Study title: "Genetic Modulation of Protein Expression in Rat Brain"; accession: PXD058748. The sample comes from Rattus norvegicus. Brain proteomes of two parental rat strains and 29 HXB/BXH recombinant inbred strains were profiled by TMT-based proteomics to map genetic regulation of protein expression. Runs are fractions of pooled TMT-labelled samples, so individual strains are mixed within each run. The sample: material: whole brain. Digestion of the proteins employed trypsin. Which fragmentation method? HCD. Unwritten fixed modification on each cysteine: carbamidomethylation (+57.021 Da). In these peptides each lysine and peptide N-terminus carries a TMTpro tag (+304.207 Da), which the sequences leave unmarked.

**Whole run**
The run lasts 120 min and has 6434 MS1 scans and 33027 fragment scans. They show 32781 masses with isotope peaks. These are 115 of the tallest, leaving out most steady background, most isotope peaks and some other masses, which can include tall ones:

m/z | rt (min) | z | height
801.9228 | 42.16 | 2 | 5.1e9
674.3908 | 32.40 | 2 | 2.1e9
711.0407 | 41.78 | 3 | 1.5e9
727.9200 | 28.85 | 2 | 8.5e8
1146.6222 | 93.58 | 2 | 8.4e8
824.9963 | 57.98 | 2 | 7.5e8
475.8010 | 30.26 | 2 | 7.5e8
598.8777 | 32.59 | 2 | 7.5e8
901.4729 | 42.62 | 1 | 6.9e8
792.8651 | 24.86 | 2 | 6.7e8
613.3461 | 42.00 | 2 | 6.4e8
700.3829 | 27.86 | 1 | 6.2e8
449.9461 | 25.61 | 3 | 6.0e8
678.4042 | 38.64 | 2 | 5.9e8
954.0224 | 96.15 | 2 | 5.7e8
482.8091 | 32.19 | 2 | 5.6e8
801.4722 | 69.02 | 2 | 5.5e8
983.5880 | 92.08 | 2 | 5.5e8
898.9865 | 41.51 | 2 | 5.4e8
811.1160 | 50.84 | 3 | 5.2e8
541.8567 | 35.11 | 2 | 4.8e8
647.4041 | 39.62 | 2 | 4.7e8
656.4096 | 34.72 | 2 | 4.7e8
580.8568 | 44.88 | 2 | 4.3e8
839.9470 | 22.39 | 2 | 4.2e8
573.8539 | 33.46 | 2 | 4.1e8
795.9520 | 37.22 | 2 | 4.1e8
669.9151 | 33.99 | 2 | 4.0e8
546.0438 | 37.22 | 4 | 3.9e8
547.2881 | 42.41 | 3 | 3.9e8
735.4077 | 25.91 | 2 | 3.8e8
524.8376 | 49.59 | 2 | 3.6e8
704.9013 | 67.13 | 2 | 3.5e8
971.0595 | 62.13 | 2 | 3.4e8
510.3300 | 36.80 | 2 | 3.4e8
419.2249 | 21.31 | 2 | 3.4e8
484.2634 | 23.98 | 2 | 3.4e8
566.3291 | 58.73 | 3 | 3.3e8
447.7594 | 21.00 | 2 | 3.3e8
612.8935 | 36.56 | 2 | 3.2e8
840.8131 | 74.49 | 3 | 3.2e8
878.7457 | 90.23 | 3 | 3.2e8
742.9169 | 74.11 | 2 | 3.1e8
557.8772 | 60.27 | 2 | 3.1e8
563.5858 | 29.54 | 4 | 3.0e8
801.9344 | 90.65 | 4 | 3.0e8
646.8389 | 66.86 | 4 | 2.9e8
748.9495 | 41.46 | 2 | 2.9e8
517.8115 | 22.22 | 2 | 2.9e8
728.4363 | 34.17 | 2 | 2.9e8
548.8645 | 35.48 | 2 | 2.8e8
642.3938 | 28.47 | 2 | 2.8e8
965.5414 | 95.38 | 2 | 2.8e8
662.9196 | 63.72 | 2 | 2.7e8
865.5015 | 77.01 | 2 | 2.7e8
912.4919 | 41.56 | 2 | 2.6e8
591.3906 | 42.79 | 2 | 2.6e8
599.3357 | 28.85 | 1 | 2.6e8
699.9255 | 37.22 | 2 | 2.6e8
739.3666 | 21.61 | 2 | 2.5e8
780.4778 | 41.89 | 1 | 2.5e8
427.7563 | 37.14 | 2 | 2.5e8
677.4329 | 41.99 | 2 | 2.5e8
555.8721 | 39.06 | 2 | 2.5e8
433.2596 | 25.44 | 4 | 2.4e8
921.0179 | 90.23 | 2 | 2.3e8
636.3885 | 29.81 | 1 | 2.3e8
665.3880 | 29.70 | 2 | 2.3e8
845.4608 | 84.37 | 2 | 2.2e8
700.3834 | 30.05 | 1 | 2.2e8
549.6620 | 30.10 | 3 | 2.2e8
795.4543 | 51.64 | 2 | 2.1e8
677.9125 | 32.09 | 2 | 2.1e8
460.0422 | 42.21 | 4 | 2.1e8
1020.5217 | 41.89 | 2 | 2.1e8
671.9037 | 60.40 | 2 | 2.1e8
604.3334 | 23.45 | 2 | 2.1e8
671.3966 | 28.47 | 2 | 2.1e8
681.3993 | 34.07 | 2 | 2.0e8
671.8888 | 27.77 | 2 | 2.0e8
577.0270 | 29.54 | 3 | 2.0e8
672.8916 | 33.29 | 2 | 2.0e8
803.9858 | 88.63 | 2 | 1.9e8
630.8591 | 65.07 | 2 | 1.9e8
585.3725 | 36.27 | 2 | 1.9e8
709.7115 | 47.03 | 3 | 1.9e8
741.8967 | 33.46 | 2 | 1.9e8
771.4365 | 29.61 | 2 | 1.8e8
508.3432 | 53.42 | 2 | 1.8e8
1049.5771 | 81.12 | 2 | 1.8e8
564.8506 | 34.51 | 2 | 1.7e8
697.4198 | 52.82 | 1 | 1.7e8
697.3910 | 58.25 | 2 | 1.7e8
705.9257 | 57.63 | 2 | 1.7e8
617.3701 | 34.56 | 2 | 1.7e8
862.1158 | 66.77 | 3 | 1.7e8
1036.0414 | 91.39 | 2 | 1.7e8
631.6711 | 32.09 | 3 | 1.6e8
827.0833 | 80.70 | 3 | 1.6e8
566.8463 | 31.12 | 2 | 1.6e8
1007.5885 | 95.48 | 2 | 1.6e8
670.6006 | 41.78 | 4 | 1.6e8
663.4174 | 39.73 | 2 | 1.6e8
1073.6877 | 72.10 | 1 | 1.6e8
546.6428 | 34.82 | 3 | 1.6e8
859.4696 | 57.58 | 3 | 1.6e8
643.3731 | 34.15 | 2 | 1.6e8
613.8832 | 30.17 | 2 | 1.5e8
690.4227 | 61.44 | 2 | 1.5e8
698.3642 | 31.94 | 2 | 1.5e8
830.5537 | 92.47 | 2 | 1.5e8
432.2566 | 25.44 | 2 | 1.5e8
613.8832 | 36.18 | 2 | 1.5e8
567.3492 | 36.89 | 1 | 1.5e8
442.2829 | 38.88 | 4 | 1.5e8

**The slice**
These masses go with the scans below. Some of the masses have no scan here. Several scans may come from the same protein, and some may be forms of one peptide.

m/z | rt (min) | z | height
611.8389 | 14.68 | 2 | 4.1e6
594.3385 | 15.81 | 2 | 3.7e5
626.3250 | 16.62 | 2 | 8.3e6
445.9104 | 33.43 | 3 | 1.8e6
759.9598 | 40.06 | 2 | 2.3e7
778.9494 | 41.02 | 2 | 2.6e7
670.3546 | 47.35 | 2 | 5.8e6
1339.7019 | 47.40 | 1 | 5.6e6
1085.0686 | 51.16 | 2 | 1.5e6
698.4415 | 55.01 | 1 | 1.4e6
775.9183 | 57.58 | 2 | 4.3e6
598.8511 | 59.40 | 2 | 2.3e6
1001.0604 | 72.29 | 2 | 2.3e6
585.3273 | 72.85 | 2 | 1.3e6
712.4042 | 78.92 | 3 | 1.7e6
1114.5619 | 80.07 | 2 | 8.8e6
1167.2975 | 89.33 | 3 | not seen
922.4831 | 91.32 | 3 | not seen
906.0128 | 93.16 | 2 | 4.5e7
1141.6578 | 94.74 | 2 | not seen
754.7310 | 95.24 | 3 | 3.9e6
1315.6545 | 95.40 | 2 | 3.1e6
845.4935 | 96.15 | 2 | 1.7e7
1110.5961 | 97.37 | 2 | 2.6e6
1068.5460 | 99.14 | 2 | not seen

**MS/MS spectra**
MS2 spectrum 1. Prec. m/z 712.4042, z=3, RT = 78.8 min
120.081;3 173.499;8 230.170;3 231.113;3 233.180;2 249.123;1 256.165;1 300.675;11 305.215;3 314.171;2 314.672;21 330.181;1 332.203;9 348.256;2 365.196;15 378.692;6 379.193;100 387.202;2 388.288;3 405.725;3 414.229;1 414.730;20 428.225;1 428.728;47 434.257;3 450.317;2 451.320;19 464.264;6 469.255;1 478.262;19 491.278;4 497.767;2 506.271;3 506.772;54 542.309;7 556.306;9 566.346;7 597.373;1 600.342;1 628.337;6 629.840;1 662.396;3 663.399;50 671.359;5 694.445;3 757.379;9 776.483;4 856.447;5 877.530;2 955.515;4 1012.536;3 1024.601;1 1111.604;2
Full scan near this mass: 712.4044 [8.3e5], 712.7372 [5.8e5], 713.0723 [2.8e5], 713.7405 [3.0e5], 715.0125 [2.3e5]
Peaks accounted for: 451.320 y(1) +K; 566.346 y(2) +D; 663.399 y(3) +P; 332.203 y(3)²⁺; 776.483 y(4) +I; 877.530 y(5) +T; 1024.601 y(6) +F; 434.257 b(1) +E; 491.278 b(2) +G; 628.337 b(3) +H; 314.672 b(3)²⁺; 757.379 b(4) +E; 379.193 b(4)²⁺; 856.447 b(5) +V; 428.728 b(5)²⁺; 955.515 b(6) +V; 478.262 b(6)²⁺; 1012.536 b(7) +G; 506.772 b(7)²⁺; 1111.604 b(8) +V; 556.306 b(8)²⁺; 629.840 b(9)²⁺ +F; 469.255 b(6)-H2O²⁺; 497.767 b(7)-H2O²⁺; 671.359 b(10)-H2O²⁺; 600.342 a(3); 231.113 internal FT-H2O; 249.123 internal FT; 256.165 internal VVG; 120.081 Imm-F; 305.215 tag ion
Top candidate: EGHEVVGVFTIPDK
Confidence: confident

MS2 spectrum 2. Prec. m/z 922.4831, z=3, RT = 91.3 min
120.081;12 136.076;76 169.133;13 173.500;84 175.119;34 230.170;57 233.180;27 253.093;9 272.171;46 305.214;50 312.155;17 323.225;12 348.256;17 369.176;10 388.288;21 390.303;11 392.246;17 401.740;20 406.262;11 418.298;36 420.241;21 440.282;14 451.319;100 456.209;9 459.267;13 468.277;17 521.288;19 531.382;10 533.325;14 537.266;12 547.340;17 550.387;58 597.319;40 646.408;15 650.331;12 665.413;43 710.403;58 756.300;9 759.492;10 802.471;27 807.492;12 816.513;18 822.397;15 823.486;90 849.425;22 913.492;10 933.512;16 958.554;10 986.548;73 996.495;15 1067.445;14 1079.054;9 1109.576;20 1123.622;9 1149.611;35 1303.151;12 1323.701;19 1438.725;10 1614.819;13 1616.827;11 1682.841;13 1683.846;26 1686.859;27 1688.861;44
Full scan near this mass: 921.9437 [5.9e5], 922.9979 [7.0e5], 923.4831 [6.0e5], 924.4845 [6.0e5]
Peaks accounted for: 451.319 y(1) +K; 550.387 y(2) +V; 665.413 y(3) +D; 802.471 y(4) +H; 401.740 y(4)²⁺; 933.512 y(5) +M; 1616.827 y(12); 468.277 b(1) +Y; 597.319 b(2) +E; 710.403 b(3) +L; 823.486 b(4) +L; 986.548 b(5) +Y; 1149.611 b(6) +Y; 440.282 a(1); 958.554 a(5); 253.093 internal HD; 312.155 internal PVD; 369.176 internal PVDG; 456.209 internal PVDGS; 537.266 internal LYYP; 136.076 Imm-Y; 305.214 tag ion
Top candidate: YELLYYPVDGSVEMHDVK
Confidence: confident

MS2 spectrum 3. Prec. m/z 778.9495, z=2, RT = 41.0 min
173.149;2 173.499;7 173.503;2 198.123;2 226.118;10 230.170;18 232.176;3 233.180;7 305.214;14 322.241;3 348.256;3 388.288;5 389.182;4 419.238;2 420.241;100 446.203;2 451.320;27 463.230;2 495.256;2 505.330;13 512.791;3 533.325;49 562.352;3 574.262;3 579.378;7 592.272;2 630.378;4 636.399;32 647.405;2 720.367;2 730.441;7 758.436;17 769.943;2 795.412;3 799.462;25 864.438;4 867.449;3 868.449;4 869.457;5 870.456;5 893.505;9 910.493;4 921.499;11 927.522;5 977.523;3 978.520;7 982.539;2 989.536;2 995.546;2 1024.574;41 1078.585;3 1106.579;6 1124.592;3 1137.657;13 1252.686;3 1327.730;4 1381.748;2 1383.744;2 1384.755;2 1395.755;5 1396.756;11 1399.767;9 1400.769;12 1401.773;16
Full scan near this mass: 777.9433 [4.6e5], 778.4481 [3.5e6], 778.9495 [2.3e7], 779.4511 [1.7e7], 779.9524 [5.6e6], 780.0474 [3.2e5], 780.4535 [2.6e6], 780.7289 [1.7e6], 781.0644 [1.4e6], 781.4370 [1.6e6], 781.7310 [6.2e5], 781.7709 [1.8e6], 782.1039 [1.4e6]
Peaks accounted for: 451.320 y(1) +K; 579.378 y(2) +Q; 636.399 y(3) +G; 799.462 y(4) +Y; 927.522 y(5) +Q; 1024.574 y(6) +P; 512.791 y(6)²⁺; 1137.657 y(7) +L; 420.241 b(1) +D; 533.325 b(2) +L; 630.378 b(3) +P; 758.436 b(4) +Q; 921.499 b(5) +Y; 978.520 b(6) +G; 1106.579 b(7) +Q; 562.352 y(2)-NH3; 910.493 y(5)-NH3; 505.330 a(2); 730.441 a(4); 893.505 a(5); 1078.585 a(7); 769.943 prec-H2O²⁺; 198.123 internal PQ-CO; 226.118 internal PQ; 389.182 internal PQY; 446.203 internal PQYG; 574.262 internal PQYGQ; 305.214 tag ion
Top candidate: DLPQYGQK
Confidence: confident

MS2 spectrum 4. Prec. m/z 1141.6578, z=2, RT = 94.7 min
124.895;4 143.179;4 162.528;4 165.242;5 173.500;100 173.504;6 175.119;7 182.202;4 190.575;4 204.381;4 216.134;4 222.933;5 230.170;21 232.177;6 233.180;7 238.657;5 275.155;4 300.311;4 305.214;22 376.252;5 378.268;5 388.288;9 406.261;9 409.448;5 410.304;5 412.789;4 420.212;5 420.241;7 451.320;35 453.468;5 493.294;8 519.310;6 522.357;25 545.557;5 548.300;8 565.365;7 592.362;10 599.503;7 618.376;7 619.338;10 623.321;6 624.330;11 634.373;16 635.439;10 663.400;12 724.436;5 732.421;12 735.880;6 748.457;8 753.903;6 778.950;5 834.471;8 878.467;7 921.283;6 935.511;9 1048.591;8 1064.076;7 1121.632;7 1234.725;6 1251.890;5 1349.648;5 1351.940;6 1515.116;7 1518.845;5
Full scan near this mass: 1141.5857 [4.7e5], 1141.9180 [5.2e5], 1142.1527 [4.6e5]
Peaks accounted for: 451.320 y(1) +K; 522.357 y(2) +A; 635.439 y(3) +L; 1121.632 y(7); 1234.725 y(8) +L; 406.261 b(1) +T; 493.294 b(2) +S; 592.362 b(3) +V; 663.400 b(4) +A; 935.511 b(7) +TGN; 1048.591 b(8) +L; 1518.845 b(12); 378.268 a(1); 305.214 tag ion
Top candidate: TSVATGNLLDLEELAK
Confidence: confident

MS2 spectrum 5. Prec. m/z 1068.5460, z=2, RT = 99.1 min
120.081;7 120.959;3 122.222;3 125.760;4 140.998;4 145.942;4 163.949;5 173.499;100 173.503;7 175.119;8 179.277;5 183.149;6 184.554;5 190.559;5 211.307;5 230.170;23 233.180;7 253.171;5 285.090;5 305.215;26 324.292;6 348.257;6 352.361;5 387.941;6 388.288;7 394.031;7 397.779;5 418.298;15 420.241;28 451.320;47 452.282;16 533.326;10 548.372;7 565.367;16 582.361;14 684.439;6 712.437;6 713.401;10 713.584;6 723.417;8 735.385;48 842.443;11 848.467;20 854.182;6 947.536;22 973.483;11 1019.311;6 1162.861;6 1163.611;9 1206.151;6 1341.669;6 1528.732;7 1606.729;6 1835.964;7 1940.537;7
Peaks accounted for: 451.320 y(1) +K; 582.361 y(2) +M; 713.401 y(3) +M; 842.443 y(4) +E; 973.483 y(5) +M; 420.241 b(1) +D; 533.326 b(2) +L; 735.385 b(4) +SD; 848.467 b(5) +L; 947.536 b(6) +V; 1163.611 b(8) +SE; 305.215 tag ion
Top candidate: DLSDLVSEMEMMK
Confidence: confident

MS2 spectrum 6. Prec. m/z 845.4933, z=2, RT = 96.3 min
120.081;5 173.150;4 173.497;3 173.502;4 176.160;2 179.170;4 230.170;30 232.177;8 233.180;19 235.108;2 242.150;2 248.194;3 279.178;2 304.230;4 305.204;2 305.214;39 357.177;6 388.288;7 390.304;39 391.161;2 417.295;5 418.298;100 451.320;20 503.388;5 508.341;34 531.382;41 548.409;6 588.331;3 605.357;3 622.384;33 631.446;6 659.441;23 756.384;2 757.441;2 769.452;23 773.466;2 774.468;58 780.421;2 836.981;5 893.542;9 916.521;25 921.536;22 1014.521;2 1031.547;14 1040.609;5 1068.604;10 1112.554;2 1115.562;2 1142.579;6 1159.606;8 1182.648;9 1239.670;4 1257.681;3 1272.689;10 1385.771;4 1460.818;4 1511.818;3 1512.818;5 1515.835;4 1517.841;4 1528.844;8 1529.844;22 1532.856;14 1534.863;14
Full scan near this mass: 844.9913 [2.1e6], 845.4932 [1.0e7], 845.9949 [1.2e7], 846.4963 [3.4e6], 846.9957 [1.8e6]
Peaks accounted for: 451.320 y(1) +K; 508.341 y(2) +G; 622.384 y(3) +N; 769.452 y(4) +F; 916.521 y(5) +F; 1031.547 y(6) +D; 1159.606 y(7) +Q; 1272.689 y(8) +L; 418.298 b(1) +L; 531.382 b(2) +L; 659.441 b(3) +Q; 774.468 b(4) +D; 921.536 b(5) +F; 1068.604 b(6) +F; 1182.648 b(7) +N; 1239.670 b(8) +G; 605.357 y(3)-NH3; 1014.521 y(6)-NH3; 1142.579 y(7)-NH3; 757.441 b(4)-NH3; 390.304 a(1); 503.388 a(2); 631.446 a(3); 893.542 a(5); 1040.609 a(6); 836.981 prec-NH3²⁺; 242.150 internal LQ; 357.177 internal LQD; 391.161 internal QDF; 120.081 Imm-F; 305.214 tag ion
Top candidate: LLQDFFNGK
Confidence: confident

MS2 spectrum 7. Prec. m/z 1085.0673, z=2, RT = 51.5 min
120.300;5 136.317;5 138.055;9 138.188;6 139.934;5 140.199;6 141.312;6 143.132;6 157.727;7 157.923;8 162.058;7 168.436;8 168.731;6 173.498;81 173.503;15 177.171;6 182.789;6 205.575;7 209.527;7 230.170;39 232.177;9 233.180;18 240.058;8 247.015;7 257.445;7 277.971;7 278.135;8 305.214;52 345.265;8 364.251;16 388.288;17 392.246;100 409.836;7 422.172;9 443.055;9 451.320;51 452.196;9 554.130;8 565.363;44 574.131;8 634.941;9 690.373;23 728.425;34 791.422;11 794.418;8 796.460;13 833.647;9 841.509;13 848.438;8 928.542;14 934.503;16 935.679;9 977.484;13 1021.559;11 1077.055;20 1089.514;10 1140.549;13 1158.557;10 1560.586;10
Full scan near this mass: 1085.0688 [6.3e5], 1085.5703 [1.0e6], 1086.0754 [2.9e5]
Peaks accounted for: 451.320 y(1) +K; 565.363 y(2) +N; 728.425 y(3) +Y; 841.509 y(4) +L; 928.542 y(5) +S; 392.246 b(1) +S; 690.373 b(4) +PSN; 791.422 b(5) +T; 848.438 b(6) +G; 977.484 b(7) +E; 1140.549 b(8) +Y; 364.251 a(1); 305.214 tag ion
Top candidate: SPSNTGEYTSLYNK
Confidence: confident

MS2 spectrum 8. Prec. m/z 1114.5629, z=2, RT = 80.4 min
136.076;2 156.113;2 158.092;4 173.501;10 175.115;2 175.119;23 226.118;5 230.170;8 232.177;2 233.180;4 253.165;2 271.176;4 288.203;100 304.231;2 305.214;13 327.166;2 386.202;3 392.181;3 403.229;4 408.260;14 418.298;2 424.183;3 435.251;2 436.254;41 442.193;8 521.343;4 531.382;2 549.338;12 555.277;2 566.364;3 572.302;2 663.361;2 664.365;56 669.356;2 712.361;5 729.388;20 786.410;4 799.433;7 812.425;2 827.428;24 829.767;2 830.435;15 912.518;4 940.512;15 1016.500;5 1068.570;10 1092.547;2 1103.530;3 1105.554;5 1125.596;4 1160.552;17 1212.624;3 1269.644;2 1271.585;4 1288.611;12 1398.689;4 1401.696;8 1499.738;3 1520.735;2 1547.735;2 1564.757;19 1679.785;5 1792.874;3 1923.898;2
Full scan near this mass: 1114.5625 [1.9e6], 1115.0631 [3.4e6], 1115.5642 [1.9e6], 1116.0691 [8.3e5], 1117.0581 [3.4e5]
Peaks accounted for: 175.119 y(1) +R; 288.203 y(2) +I; 403.229 y(3) +D; 729.388 y(6) +PQT; 830.435 y(7) +T; 1016.500 y(9) +GE; 1103.530 y(10) +S; 1160.552 y(11) +G; 1288.611 y(12) +Q; 1401.696 y(13) +L; 1564.757 y(14) +Y; 1679.785 y(15) +D; 1792.874 y(16) +L; 436.254 b(1) +M; 549.338 b(2) +L; 664.365 b(3) +D; 827.428 b(4) +Y; 940.512 b(5) +L; 1068.570 b(6) +Q; 1125.596 b(7) +G; 1212.624 b(8) +S; 1269.644 b(9) +G; 1398.689 b(10) +E; 1499.738 b(11) +T; 158.092 y(1)-NH3; 271.176 y(2)-NH3; 386.202 y(3)-NH3; 712.361 y(6)-NH3; 812.425 y(7)-H2O; 1271.585 y(12)-NH3; 1547.735 y(14)-NH3; 1923.898 b(15)-NH3; 408.260 a(1); 521.343 a(2); 799.433 a(4); 912.518 a(5); 1105.554 prec-H2O²⁺; 226.118 internal PQ; 327.166 internal TPQ; 392.181 internal LDY; 442.193 internal PQTD; 555.277 internal PQTDI; 136.076 Imm-Y; 305.214 tag ion
Top candidate: MLDYLQGSGETPQTDIR
Confidence: confident

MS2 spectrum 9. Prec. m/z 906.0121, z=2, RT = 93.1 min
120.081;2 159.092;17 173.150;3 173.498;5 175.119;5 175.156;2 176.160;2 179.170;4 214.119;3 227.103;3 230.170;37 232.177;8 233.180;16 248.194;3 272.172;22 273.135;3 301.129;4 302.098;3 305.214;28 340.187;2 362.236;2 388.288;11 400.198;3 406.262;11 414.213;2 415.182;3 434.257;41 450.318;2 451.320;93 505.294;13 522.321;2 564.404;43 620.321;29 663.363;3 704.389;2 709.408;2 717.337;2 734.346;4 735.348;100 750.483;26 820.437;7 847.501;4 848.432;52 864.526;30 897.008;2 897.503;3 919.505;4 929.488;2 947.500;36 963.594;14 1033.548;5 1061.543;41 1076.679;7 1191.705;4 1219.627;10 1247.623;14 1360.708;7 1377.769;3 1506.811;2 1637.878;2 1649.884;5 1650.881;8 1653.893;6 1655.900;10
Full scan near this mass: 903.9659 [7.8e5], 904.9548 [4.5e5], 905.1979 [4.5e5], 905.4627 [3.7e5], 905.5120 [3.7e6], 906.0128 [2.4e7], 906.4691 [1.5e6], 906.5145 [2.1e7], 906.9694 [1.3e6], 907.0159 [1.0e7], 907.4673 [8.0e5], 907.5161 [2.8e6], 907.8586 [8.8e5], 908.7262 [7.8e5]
Peaks accounted for: 451.320 y(1) +K; 564.404 y(2) +L; 750.483 y(3) +W; 864.526 y(4) +N; 963.594 y(5) +V; 1076.679 y(6) +I; 1191.705 y(7) +D; 1377.769 y(9) +AD; 434.257 b(1) +E; 505.294 b(2) +A; 620.321 b(3) +D; 735.348 b(4) +D; 848.432 b(5) +I; 947.500 b(6) +V; 1061.543 b(7) +N; 1247.623 b(8) +W; 1360.708 b(9) +L; 847.501 y(4)-NH3; 717.337 b(4)-H2O; 929.488 b(6)-H2O; 406.262 a(1); 820.437 a(5); 919.505 a(6); 1033.548 a(7); 1219.627 a(8); 897.008 prec-H2O²⁺; 897.503 prec-NH3²⁺; 214.119 internal VN; 273.135 internal NW-CO; 301.129 internal NW; 302.098 internal ADD; 400.198 internal VNW; 414.213 internal NWL; 415.182 internal ADDI; 159.092 Imm-W; 305.214 tag ion
Top candidate: EADDIVNWLK
Confidence: confident

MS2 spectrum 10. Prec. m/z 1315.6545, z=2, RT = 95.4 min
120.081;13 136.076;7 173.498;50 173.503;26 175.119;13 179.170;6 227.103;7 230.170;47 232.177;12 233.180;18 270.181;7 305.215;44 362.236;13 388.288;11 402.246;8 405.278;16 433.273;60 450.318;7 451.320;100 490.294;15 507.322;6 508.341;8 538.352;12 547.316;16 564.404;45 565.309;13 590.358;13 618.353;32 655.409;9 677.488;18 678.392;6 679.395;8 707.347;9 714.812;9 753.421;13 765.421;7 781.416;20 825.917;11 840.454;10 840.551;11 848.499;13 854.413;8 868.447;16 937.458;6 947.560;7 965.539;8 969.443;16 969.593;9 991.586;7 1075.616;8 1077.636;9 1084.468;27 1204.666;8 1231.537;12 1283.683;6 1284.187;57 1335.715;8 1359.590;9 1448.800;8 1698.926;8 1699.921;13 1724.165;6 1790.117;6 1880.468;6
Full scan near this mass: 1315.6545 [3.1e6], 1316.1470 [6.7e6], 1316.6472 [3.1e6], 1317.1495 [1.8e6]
Peaks accounted for: 451.320 y(1) +K; 564.404 y(2) +I; 677.488 y(3) +L; 840.551 y(4) +Y; 969.593 y(5) +E; 433.273 b(1) +Q; 547.316 b(2) +N; 707.347 b(3) +C; 854.413 b(4) +F; 969.443 b(5) +D; 1084.468 b(6) +D; 1231.537 b(7) +F; 1359.590 b(8) +Q; 405.278 a(1); 120.081 Imm-F; 136.076 Imm-Y; 305.215 tag ion
Top candidate: QNCFDDFQCAAEYLIK
Confidence: probable
Further peaks fit a co-eluting peptide: QGQYSPM[+15.9949]AIEEQVAVIYAGVR (2+, m/z 1315.19): 175.119 y(1); 402.246 y(4); 490.294 b(2); 565.309 y(5); 618.353 b(3); 678.392 y(6); 781.416 b(4); 848.499 y(8); 868.447 b(5); 1204.666 y(11)

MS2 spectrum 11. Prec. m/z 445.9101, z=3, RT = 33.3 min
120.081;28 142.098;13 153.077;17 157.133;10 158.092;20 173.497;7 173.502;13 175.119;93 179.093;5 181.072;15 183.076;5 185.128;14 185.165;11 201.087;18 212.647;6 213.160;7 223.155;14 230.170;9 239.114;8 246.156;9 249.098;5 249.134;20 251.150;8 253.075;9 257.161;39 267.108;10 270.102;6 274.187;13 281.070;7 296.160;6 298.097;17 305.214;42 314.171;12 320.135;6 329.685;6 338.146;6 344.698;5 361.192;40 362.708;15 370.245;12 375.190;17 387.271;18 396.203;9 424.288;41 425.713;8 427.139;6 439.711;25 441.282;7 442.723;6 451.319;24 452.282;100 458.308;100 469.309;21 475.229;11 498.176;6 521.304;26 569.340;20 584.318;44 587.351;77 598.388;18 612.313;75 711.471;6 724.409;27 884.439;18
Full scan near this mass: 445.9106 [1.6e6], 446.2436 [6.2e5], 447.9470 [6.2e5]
Peaks accounted for: 175.119 y(1) +R; 274.187 y(2) +V; 387.271 y(3) +L; 458.308 y(4) +A; 587.351 y(5) +E; 724.409 y(6) +H; 362.708 y(6)²⁺; 884.439 y(7) +C; 442.723 y(7)²⁺; 452.282 b(1) +F; 612.313 b(2) +C; 375.190 b(3)²⁺ +H; 439.711 b(4)²⁺ +E; 475.229 b(5)²⁺ +A; 158.092 y(1)-NH3; 257.161 y(2)-NH3; 370.245 y(3)-NH3; 441.282 y(4)-NH3; 569.340 y(5)-H2O; 424.288 a(1); 584.318 a(2); 157.133 internal AL-CO; 183.076 internal EA-H2O; 185.128 internal AL; 185.165 internal LV-CO; 201.087 internal EA; 213.160 internal LV; 239.114 internal HE-CO; 249.098 internal HE-H2O; 267.108 internal HE; 270.102 internal CH-CO; 296.160 internal EAL-H2O; 298.097 internal CH; 314.171 internal EAL; 320.135 internal HEA-H2O; 338.146 internal HEA; 427.139 internal CHE; 498.176 internal CHEA; 120.081 Imm-F; 305.214 tag ion
Top candidate: FCHEALVR
Confidence: confident

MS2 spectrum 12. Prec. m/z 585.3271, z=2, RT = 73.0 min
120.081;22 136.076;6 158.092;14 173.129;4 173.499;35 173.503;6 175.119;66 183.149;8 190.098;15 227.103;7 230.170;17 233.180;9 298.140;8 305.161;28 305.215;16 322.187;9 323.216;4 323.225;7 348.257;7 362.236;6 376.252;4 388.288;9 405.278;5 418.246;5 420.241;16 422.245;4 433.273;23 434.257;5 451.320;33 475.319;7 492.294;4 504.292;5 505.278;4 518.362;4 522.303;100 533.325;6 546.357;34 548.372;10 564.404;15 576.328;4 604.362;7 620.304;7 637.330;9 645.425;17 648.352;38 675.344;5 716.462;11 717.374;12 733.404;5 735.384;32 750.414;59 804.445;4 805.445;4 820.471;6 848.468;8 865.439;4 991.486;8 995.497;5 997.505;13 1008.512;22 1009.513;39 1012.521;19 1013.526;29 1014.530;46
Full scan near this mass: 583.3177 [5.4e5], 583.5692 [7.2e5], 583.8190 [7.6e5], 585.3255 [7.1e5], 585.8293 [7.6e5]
Peaks accounted for: 175.119 y(1) +R; 322.187 y(2) +F; 522.303 y(4) +SI; 637.330 y(5) +D; 750.414 y(6) +L; 420.241 b(1) +D; 533.325 b(2) +L; 648.352 b(3) +D; 735.384 b(4) +S; 848.468 b(5) +I; 158.092 y(1)-NH3; 305.161 y(2)-NH3; 418.246 y(3)-NH3; 504.292 y(4)-H2O; 505.278 y(4)-NH3; 620.304 y(5)-NH3; 717.374 b(4)-H2O; 820.471 a(5); 576.328 prec-H2O²⁺; 120.081 Imm-F; 305.215 tag ion
Top candidate: DLDSIFR
Confidence: confident

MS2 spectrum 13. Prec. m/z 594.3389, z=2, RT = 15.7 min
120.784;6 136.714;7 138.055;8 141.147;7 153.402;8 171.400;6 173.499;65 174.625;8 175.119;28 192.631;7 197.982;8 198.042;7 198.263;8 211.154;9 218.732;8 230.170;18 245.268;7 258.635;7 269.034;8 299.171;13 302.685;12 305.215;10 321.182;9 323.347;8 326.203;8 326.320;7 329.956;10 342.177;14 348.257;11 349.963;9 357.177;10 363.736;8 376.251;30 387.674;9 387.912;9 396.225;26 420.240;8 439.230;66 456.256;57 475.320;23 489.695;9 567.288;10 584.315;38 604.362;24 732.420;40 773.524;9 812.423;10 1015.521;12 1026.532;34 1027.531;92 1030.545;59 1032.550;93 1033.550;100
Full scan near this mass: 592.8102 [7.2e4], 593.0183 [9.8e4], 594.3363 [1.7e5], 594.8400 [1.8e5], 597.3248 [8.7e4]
Peaks accounted for: 175.119 y(1) +R; 456.256 y(4) +PPS; 584.315 y(5) +Q; 812.423 y(7) +VE; 376.251 b(1) +A; 475.320 b(2) +V; 604.362 b(3) +E; 732.420 b(4) +Q; 342.177 y(3)-NH3; 439.230 y(4)-NH3; 567.288 y(5)-NH3; 348.257 a(1); 357.177 internal VEQ; 305.215 tag ion
Top candidate: AVEQPPSR
Confidence: confident

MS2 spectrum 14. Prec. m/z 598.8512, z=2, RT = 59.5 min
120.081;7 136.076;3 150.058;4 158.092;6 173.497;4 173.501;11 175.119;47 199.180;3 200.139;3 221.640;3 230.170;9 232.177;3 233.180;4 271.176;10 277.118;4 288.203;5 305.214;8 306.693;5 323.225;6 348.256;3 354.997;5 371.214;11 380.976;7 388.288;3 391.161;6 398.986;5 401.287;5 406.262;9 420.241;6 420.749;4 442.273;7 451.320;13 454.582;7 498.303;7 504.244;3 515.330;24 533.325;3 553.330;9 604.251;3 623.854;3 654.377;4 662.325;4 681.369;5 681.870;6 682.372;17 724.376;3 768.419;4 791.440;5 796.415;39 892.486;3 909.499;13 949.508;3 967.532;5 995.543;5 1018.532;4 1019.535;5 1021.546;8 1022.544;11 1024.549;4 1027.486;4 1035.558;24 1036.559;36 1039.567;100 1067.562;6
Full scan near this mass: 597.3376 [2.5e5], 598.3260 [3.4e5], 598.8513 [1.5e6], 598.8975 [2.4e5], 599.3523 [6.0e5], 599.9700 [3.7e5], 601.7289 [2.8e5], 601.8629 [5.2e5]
Peaks accounted for: 175.119 y(1) +R; 288.203 y(2) +I; 401.287 y(3) +I; 515.330 y(4) +N; 791.440 y(6) +FE; 406.262 b(1) +T; 553.330 b(2) +F; 682.372 b(3) +E; 796.415 b(4) +N; 909.499 b(5) +I; 158.092 y(1)-NH3; 271.176 y(2)-NH3; 498.303 y(4)-NH3; 654.377 a(3); 768.419 a(4); 391.161 internal FEN; 504.244 internal FENI; 120.081 Imm-F; 305.214 tag ion
Top candidate: TFENIIR
Confidence: confident

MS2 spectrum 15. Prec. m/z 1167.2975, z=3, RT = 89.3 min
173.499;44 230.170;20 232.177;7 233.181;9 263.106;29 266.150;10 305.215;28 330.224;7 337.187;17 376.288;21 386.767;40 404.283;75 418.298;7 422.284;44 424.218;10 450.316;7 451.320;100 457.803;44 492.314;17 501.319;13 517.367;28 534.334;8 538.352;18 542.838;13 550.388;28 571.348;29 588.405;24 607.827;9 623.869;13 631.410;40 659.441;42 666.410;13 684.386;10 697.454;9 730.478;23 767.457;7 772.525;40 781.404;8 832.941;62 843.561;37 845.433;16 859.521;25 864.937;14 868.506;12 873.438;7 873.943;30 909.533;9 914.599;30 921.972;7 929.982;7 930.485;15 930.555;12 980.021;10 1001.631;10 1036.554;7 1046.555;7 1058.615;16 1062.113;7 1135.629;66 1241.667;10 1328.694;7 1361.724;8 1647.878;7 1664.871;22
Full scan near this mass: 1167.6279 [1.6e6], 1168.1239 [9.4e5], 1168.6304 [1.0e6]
Peaks accounted for: 451.320 y(1) +K; 538.352 y(2) +S; 666.410 y(3) +Q; 767.457 y(4) +T; 868.506 y(5) +T; 1241.667 y(9); 1328.694 y(10) +S; 1664.871 y(14); 832.941 y(14)²⁺; 404.283 b(1) +V; 517.367 b(2) +L; 588.405 b(3) +A; 659.441 b(4) +A; 772.525 b(5) +L; 843.561 b(6) +A; 914.599 b(7) +A; 1001.631 b(8) +S; 376.288 a(1); 266.150 internal APP; 337.187 internal APPA; 424.218 internal PPAAS; 305.215 tag ion
Top candidate: VLAALAASTGSSSVASSAPPAASSGQTTTQSK
Confidence: confident

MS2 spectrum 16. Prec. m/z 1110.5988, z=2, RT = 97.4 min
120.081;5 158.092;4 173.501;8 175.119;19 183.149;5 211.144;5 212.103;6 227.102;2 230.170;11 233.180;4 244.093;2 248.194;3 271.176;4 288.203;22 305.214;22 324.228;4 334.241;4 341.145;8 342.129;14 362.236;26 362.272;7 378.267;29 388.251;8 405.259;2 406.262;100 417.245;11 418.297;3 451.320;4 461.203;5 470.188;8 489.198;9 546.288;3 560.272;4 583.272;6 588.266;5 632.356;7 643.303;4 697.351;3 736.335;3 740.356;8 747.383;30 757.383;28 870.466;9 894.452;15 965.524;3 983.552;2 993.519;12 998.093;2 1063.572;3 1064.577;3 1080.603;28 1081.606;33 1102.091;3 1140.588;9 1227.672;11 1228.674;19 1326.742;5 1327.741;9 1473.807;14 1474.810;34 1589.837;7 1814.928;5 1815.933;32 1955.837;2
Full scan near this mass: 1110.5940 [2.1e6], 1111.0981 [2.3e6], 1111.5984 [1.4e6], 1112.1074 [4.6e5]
Peaks accounted for: 175.119 y(1) +R; 288.203 y(2) +L; 417.245 y(3) +E; 546.288 y(4) +E; 757.383 y(6) +PN; 870.466 y(7) +L; 983.552 y(8) +L; 1080.603 y(9) +P; 1227.672 y(10) +F; 1326.742 y(11) +V; 1473.807 y(12) +F; 1814.928 y(15) +PED; 406.262 b(1) +T; 632.356 b(3) +PE; 747.383 b(4) +D; 894.452 b(5) +F; 993.519 b(6) +V; 1140.588 b(7) +F; 158.092 y(1)-NH3; 271.176 y(2)-NH3; 643.303 y(5)-NH3; 740.356 y(6)-NH3; 1063.572 y(9)-NH3; 378.267 a(1); 965.524 a(6); 1102.091 prec-NH3²⁺; 183.149 internal PL-CO; 211.144 internal PL; 212.103 internal PN; 227.102 internal PE; 244.093 internal NE; 324.228 internal PLL; 341.145 internal PNE; 342.129 internal PED; 470.188 internal PNEE; 489.198 internal PEDF; 583.272 internal PNEEL; 588.266 internal PEDFV; 120.081 Imm-F; 305.214 tag ion; 1064.577 y(9)-NH3 iso1; 1081.606 y(9) iso1
Top candidate: TPEDFVFPLLPNEELR
Confidence: confident

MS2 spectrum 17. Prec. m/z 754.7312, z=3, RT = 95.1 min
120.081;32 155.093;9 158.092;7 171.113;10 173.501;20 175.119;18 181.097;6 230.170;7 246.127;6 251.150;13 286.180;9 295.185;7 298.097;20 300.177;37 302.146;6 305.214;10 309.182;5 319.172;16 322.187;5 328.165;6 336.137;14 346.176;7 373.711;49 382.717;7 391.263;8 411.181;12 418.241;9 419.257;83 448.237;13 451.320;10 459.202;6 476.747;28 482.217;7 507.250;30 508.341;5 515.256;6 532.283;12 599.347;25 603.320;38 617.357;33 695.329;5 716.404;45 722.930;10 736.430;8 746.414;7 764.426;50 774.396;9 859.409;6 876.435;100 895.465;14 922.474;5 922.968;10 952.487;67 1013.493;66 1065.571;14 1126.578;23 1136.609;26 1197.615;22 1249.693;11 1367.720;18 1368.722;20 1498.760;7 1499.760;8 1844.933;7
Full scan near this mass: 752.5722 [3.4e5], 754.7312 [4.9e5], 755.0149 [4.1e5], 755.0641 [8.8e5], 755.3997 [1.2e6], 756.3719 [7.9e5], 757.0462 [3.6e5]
Peaks accounted for: 175.119 y(1) +R; 319.172 y(3) +GS; 418.241 y(4) +V; 532.283 y(5) +N; 603.320 y(6) +A; 716.404 y(7) +I; 876.435 y(8) +C; 1013.493 y(9) +H; 507.250 y(9)²⁺; 1126.578 y(10) +L; 1197.615 y(11) +A; 1367.720 y(13) +GL; 1498.760 y(14) +M; 922.474 y(17)²⁺ +PTF; 419.257 b(1) +N; 617.357 b(3) +PT; 764.426 b(4) +F; 895.465 b(5) +M; 952.487 b(6) +G; 1065.571 b(7) +L; 1136.609 b(8) +A; 1249.693 b(9) +L; 1844.933 b(14); 922.968 b(14)²⁺; 158.092 y(1)-NH3; 302.146 y(3)-NH3; 515.256 y(5)-NH3; 859.409 y(8)-NH3; 599.347 b(3)-H2O; 746.414 b(4)-H2O; 391.263 a(1); 736.430 a(4); 171.113 internal GL; 251.150 internal LH; 298.097 internal HC; 322.187 internal ALH; 328.165 internal PTF-H2O; 336.137 internal FMG; 346.176 internal PTF; 411.181 internal LHC; 459.202 internal CIAN; 482.217 internal ALHC; 120.081 Imm-F; 305.214 tag ion; 1368.722 y(13) iso1; 1499.760 y(14) iso1
Top candidate: NPTFMGLALHCIANVGSR
Confidence: confident

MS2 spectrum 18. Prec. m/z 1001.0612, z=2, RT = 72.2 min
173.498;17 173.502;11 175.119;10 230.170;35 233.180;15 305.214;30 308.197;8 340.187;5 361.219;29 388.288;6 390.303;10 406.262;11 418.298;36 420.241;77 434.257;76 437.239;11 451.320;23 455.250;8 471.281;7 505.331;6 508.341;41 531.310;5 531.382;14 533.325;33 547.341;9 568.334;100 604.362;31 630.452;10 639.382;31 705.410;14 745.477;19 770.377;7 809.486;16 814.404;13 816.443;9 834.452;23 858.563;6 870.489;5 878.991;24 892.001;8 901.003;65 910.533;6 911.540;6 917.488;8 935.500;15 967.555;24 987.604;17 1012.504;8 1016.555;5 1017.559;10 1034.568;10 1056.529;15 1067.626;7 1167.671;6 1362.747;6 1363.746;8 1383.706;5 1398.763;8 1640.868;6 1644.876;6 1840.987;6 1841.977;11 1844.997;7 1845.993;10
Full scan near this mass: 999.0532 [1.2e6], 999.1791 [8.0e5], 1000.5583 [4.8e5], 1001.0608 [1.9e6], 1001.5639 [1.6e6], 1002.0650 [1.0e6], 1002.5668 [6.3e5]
Peaks accounted for: 451.320 y(1) +K; 508.341 y(2) +G; 639.382 y(3) +M; 809.486 y(5) +GI; 910.533 y(6) +T; 967.555 y(7) +G; 1167.671 y(9) +TV; 420.241 b(1) +D; 533.325 b(2) +I; 604.362 b(3) +A; 705.410 b(4) +T; 834.452 b(5) +E; 935.500 b(6) +T; 1034.568 b(7) +V; 1362.747 b(11); 816.443 b(5)-H2O; 917.488 b(6)-H2O; 1016.555 b(7)-H2O; 505.331 a(2); 305.214 tag ion; 911.540 y(6) iso1; 1363.746 b(11) iso1
Top candidate: DIATETVGTGIMGK
Confidence: confident

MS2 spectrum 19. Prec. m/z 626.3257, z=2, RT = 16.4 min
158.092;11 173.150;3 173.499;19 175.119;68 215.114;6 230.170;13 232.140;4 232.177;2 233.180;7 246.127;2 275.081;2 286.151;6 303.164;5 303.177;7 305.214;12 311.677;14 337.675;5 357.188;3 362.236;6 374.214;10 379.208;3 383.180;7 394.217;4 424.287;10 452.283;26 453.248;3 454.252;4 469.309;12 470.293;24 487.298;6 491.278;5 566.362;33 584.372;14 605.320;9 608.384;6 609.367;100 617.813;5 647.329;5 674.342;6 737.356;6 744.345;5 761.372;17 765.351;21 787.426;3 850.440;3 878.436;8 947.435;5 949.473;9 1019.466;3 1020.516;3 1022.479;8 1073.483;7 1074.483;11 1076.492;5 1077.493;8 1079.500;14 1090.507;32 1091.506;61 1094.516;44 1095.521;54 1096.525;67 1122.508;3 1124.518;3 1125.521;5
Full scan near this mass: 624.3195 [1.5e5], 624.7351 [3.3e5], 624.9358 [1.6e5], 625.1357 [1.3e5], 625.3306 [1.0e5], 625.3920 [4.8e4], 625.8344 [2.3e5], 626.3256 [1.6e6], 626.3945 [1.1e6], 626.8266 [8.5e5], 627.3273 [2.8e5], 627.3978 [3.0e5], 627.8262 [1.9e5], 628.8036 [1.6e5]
Peaks accounted for: 175.119 y(1) +R; 232.140 y(2) +G; 303.177 y(3) +A; 374.214 y(4) +A; 487.298 y(5) +I; 647.329 y(6) +C; 761.372 y(7) +N; 362.236 b(1) +G; 491.278 b(2) +E; 605.320 b(3) +N; 765.351 b(4) +C; 878.436 b(5) +I; 949.473 b(6) +A; 1020.516 b(7) +A; 158.092 y(1)-NH3; 215.114 y(2)-NH3; 286.151 y(3)-NH3; 357.188 y(4)-NH3; 744.345 y(7)-NH3; 737.356 a(4); 850.440 a(5); 617.813 prec-NH3²⁺; 305.214 tag ion
Top candidate: GENCIAAGR
Confidence: confident

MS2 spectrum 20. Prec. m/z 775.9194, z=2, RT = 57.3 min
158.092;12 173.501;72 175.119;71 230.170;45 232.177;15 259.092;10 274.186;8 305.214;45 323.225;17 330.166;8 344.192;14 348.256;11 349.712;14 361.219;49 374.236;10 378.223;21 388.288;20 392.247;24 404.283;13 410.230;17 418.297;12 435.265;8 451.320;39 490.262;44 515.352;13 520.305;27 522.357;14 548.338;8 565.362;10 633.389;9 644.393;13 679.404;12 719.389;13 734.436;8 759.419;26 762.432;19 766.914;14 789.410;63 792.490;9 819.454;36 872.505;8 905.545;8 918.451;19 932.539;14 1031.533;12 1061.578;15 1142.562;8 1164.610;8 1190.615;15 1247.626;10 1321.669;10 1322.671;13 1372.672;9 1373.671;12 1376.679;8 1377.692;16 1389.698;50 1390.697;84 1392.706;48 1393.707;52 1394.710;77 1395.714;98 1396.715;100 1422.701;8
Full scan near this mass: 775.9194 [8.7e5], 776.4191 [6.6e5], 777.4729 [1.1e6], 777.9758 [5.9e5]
Peaks accounted for: 175.119 y(1) +R; 274.186 y(2) +V; 361.219 y(3) +S; 490.262 y(4) +E; 789.410 y(7) +GLE; 918.451 y(8) +E; 1031.533 y(9) +L; 392.247 b(1) +S; 520.305 b(2) +Q; 633.389 b(3) +L; 762.432 b(4) +E; 819.454 b(5) +G; 932.539 b(6) +L; 1061.578 b(7) +E; 1190.615 b(8) +E; 158.092 y(1)-NH3; 344.192 y(3)-NH3; 1142.562 y(10)-NH3; 734.436 a(4); 766.914 prec-H2O²⁺; 305.214 tag ion
Top candidate: SQLEGLEESVR
Confidence: confident

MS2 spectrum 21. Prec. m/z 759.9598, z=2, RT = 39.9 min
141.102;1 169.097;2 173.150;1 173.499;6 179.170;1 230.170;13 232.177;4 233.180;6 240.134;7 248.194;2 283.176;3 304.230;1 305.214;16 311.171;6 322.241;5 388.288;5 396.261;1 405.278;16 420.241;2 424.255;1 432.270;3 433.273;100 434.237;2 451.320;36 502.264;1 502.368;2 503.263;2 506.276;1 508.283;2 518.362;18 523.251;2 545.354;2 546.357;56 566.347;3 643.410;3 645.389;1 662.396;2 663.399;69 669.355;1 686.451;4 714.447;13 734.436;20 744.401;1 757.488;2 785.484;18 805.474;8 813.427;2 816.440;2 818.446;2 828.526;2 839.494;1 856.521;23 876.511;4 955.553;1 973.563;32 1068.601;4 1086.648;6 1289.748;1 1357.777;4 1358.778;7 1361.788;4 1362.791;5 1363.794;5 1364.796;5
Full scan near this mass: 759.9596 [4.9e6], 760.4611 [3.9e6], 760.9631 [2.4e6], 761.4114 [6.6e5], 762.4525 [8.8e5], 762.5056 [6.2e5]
Peaks accounted for: 451.320 y(1) +K; 566.347 y(2) +D; 663.399 y(3) +P; 734.436 y(4) +A; 805.474 y(5) +A; 876.511 y(6) +A; 973.563 y(7) +P; 1086.648 y(8) +L; 433.273 b(1) +Q; 546.357 b(2) +L; 643.410 b(3) +P; 714.447 b(4) +A; 785.484 b(5) +A; 856.521 b(6) +A; 1068.601 b(8) +PD; 645.389 y(3)-H2O; 955.553 y(7)-H2O; 839.494 b(6)-NH3; 405.278 a(1); 518.362 a(2); 686.451 a(4); 757.488 a(5); 828.526 a(6); 141.102 internal PA-CO; 169.097 internal PA; 240.134 internal PAA; 311.171 internal PAAA; 523.251 internal PAAAPD; 305.214 tag ion
Top candidate: QLPAAAPDK
Confidence: confident

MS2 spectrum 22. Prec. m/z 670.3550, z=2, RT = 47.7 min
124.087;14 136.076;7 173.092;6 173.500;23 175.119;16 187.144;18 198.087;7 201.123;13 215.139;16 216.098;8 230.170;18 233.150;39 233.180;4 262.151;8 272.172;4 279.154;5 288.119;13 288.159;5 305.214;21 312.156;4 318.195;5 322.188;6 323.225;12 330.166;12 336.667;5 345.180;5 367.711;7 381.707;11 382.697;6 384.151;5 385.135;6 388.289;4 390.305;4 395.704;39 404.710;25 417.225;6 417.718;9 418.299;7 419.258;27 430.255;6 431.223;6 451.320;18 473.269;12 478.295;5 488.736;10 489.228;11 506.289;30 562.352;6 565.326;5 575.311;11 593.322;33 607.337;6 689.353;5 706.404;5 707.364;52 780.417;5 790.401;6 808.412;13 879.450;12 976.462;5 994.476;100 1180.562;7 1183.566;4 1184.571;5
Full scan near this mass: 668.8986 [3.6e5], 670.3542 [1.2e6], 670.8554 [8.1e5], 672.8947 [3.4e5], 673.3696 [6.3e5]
Peaks accounted for: 233.150 y(2) +TI; 419.258 b(1) +N; 506.289 b(2) +S; 593.322 b(3) +S; 707.364 b(4) +N; 808.412 b(5) +T; 879.450 b(6) +A; 994.476 b(7) +D; 215.139 y(2)-H2O; 575.311 b(3)-H2O; 689.353 b(4)-H2O; 790.401 b(5)-H2O; 976.462 b(7)-H2O; 478.295 a(2); 565.326 a(3); 780.417 a(5); 173.092 internal TA; 198.087 internal NT-H2O; 216.098 internal NT; 288.119 internal TAD; 312.156 internal DIT-H2O; 330.166 internal DIT; 305.214 tag ion
Top candidate: NSSNTADITI
Confidence: confident

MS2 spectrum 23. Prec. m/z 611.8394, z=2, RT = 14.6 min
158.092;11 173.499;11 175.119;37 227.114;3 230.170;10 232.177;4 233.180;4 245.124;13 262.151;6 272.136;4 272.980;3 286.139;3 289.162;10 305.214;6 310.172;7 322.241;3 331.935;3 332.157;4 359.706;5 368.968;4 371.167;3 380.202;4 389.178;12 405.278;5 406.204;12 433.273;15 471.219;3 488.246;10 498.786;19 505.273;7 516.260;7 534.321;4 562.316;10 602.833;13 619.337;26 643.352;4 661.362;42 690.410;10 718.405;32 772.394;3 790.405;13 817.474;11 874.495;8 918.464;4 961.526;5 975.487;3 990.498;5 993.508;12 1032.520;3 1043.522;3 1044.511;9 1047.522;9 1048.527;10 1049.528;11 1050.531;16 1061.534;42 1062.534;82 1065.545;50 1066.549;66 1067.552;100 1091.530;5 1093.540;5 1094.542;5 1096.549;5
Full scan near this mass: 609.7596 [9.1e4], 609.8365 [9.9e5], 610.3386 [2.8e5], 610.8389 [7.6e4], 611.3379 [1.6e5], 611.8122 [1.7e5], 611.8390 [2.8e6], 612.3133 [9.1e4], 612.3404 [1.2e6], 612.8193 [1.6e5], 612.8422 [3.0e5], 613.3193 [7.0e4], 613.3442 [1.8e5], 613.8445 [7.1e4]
Peaks accounted for: 175.119 y(1) +R; 262.151 y(2) +S; 406.204 y(4) +GS; 505.273 y(5) +V; 661.362 y(7) +GV; 790.405 y(8) +E; 433.273 b(1) +Q; 562.316 b(2) +E; 619.337 b(3) +G; 718.405 b(4) +V; 817.474 b(5) +V; 874.495 b(6) +G; 961.526 b(7) +S; 158.092 y(1)-NH3; 245.124 y(2)-NH3; 332.157 y(3)-NH3; 389.178 y(4)-NH3; 488.246 y(5)-NH3; 643.352 y(7)-H2O; 772.394 y(8)-H2O; 405.278 a(1); 534.321 a(2); 690.410 a(4); 602.833 prec-H2O²⁺; 286.139 internal EGV; 305.214 tag ion
Top candidate: QEGVVGSSR
Confidence: confident

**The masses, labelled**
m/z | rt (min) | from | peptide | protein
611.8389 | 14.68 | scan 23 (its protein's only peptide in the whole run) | QEGVVGSSR | Clcn3 (rests on one peptide)
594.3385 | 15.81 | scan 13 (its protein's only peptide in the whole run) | AVEQPPSR | Zhx3 (rests on one peptide)
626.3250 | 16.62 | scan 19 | GENCIAAGR | Aldh1l1
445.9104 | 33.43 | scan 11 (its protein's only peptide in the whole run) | FCHEALVR | Ptpn23 (rests on one peptide)
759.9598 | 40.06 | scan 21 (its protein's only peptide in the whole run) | QLPAAAPDK | Arpp19 (rests on one peptide)
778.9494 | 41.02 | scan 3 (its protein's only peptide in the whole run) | DLPQYGQK | Scai (rests on one peptide)
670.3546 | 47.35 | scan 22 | NSSNTADITI | Tmem30a
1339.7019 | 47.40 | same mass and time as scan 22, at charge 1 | NSSNTADITI | Tmem30a
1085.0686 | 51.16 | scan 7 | SPSNTGEYTSLYNK | Eprs1
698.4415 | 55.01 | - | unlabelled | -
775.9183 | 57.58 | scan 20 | SQLEGLEESVR | Plxnb2
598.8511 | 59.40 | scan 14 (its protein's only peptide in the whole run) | TFENIIR | Mx2 (or a close relative) (rests on one peptide)
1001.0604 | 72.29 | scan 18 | DIATETVGTGIMGK | Ocrl
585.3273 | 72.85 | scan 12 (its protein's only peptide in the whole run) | DLDSIFR | Kxd1 (rests on one peptide)
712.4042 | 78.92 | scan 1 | EGHEVVGVFTIPDK | Aldh1l1
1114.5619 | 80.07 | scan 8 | MLDYLQGSGETPQTDIR | Ganab
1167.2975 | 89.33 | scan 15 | VLAALAASTGSSSVASSAPPAASSGQTTTQSK | Ubr4
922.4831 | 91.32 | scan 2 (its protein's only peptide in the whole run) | YELLYYPVDGSVEMHDVK | Nme7 (rests on one peptide)
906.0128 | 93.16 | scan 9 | EADDIVNWLK | P4hb
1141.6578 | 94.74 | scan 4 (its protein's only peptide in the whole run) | TSVATGNLLDLEELAK | Ldlrap1 (rests on one peptide)
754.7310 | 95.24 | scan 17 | NPTFMGLALHCIANVGSR | Ap2a2
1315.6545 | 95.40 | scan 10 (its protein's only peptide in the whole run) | QNCFDDFQCAAEYLIK | Prep (rests on one peptide)
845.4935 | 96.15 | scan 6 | LLQDFFNGK | Hspa8 (or a close relative)
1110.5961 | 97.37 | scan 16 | TPEDFVFPLLPNEELR | Arih2
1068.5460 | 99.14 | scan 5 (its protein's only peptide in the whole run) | DLSDLVSEMEMMK | Fgfr2 (rests on one peptide)

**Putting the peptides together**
- Scans 1 and 19: 2 peptides of Cytosolic 10-formyltetrahydrofolate dehydrogenase (Aldh1l1, P28037). These scans cover residues 22-35 and 704-712 of its 902 residues.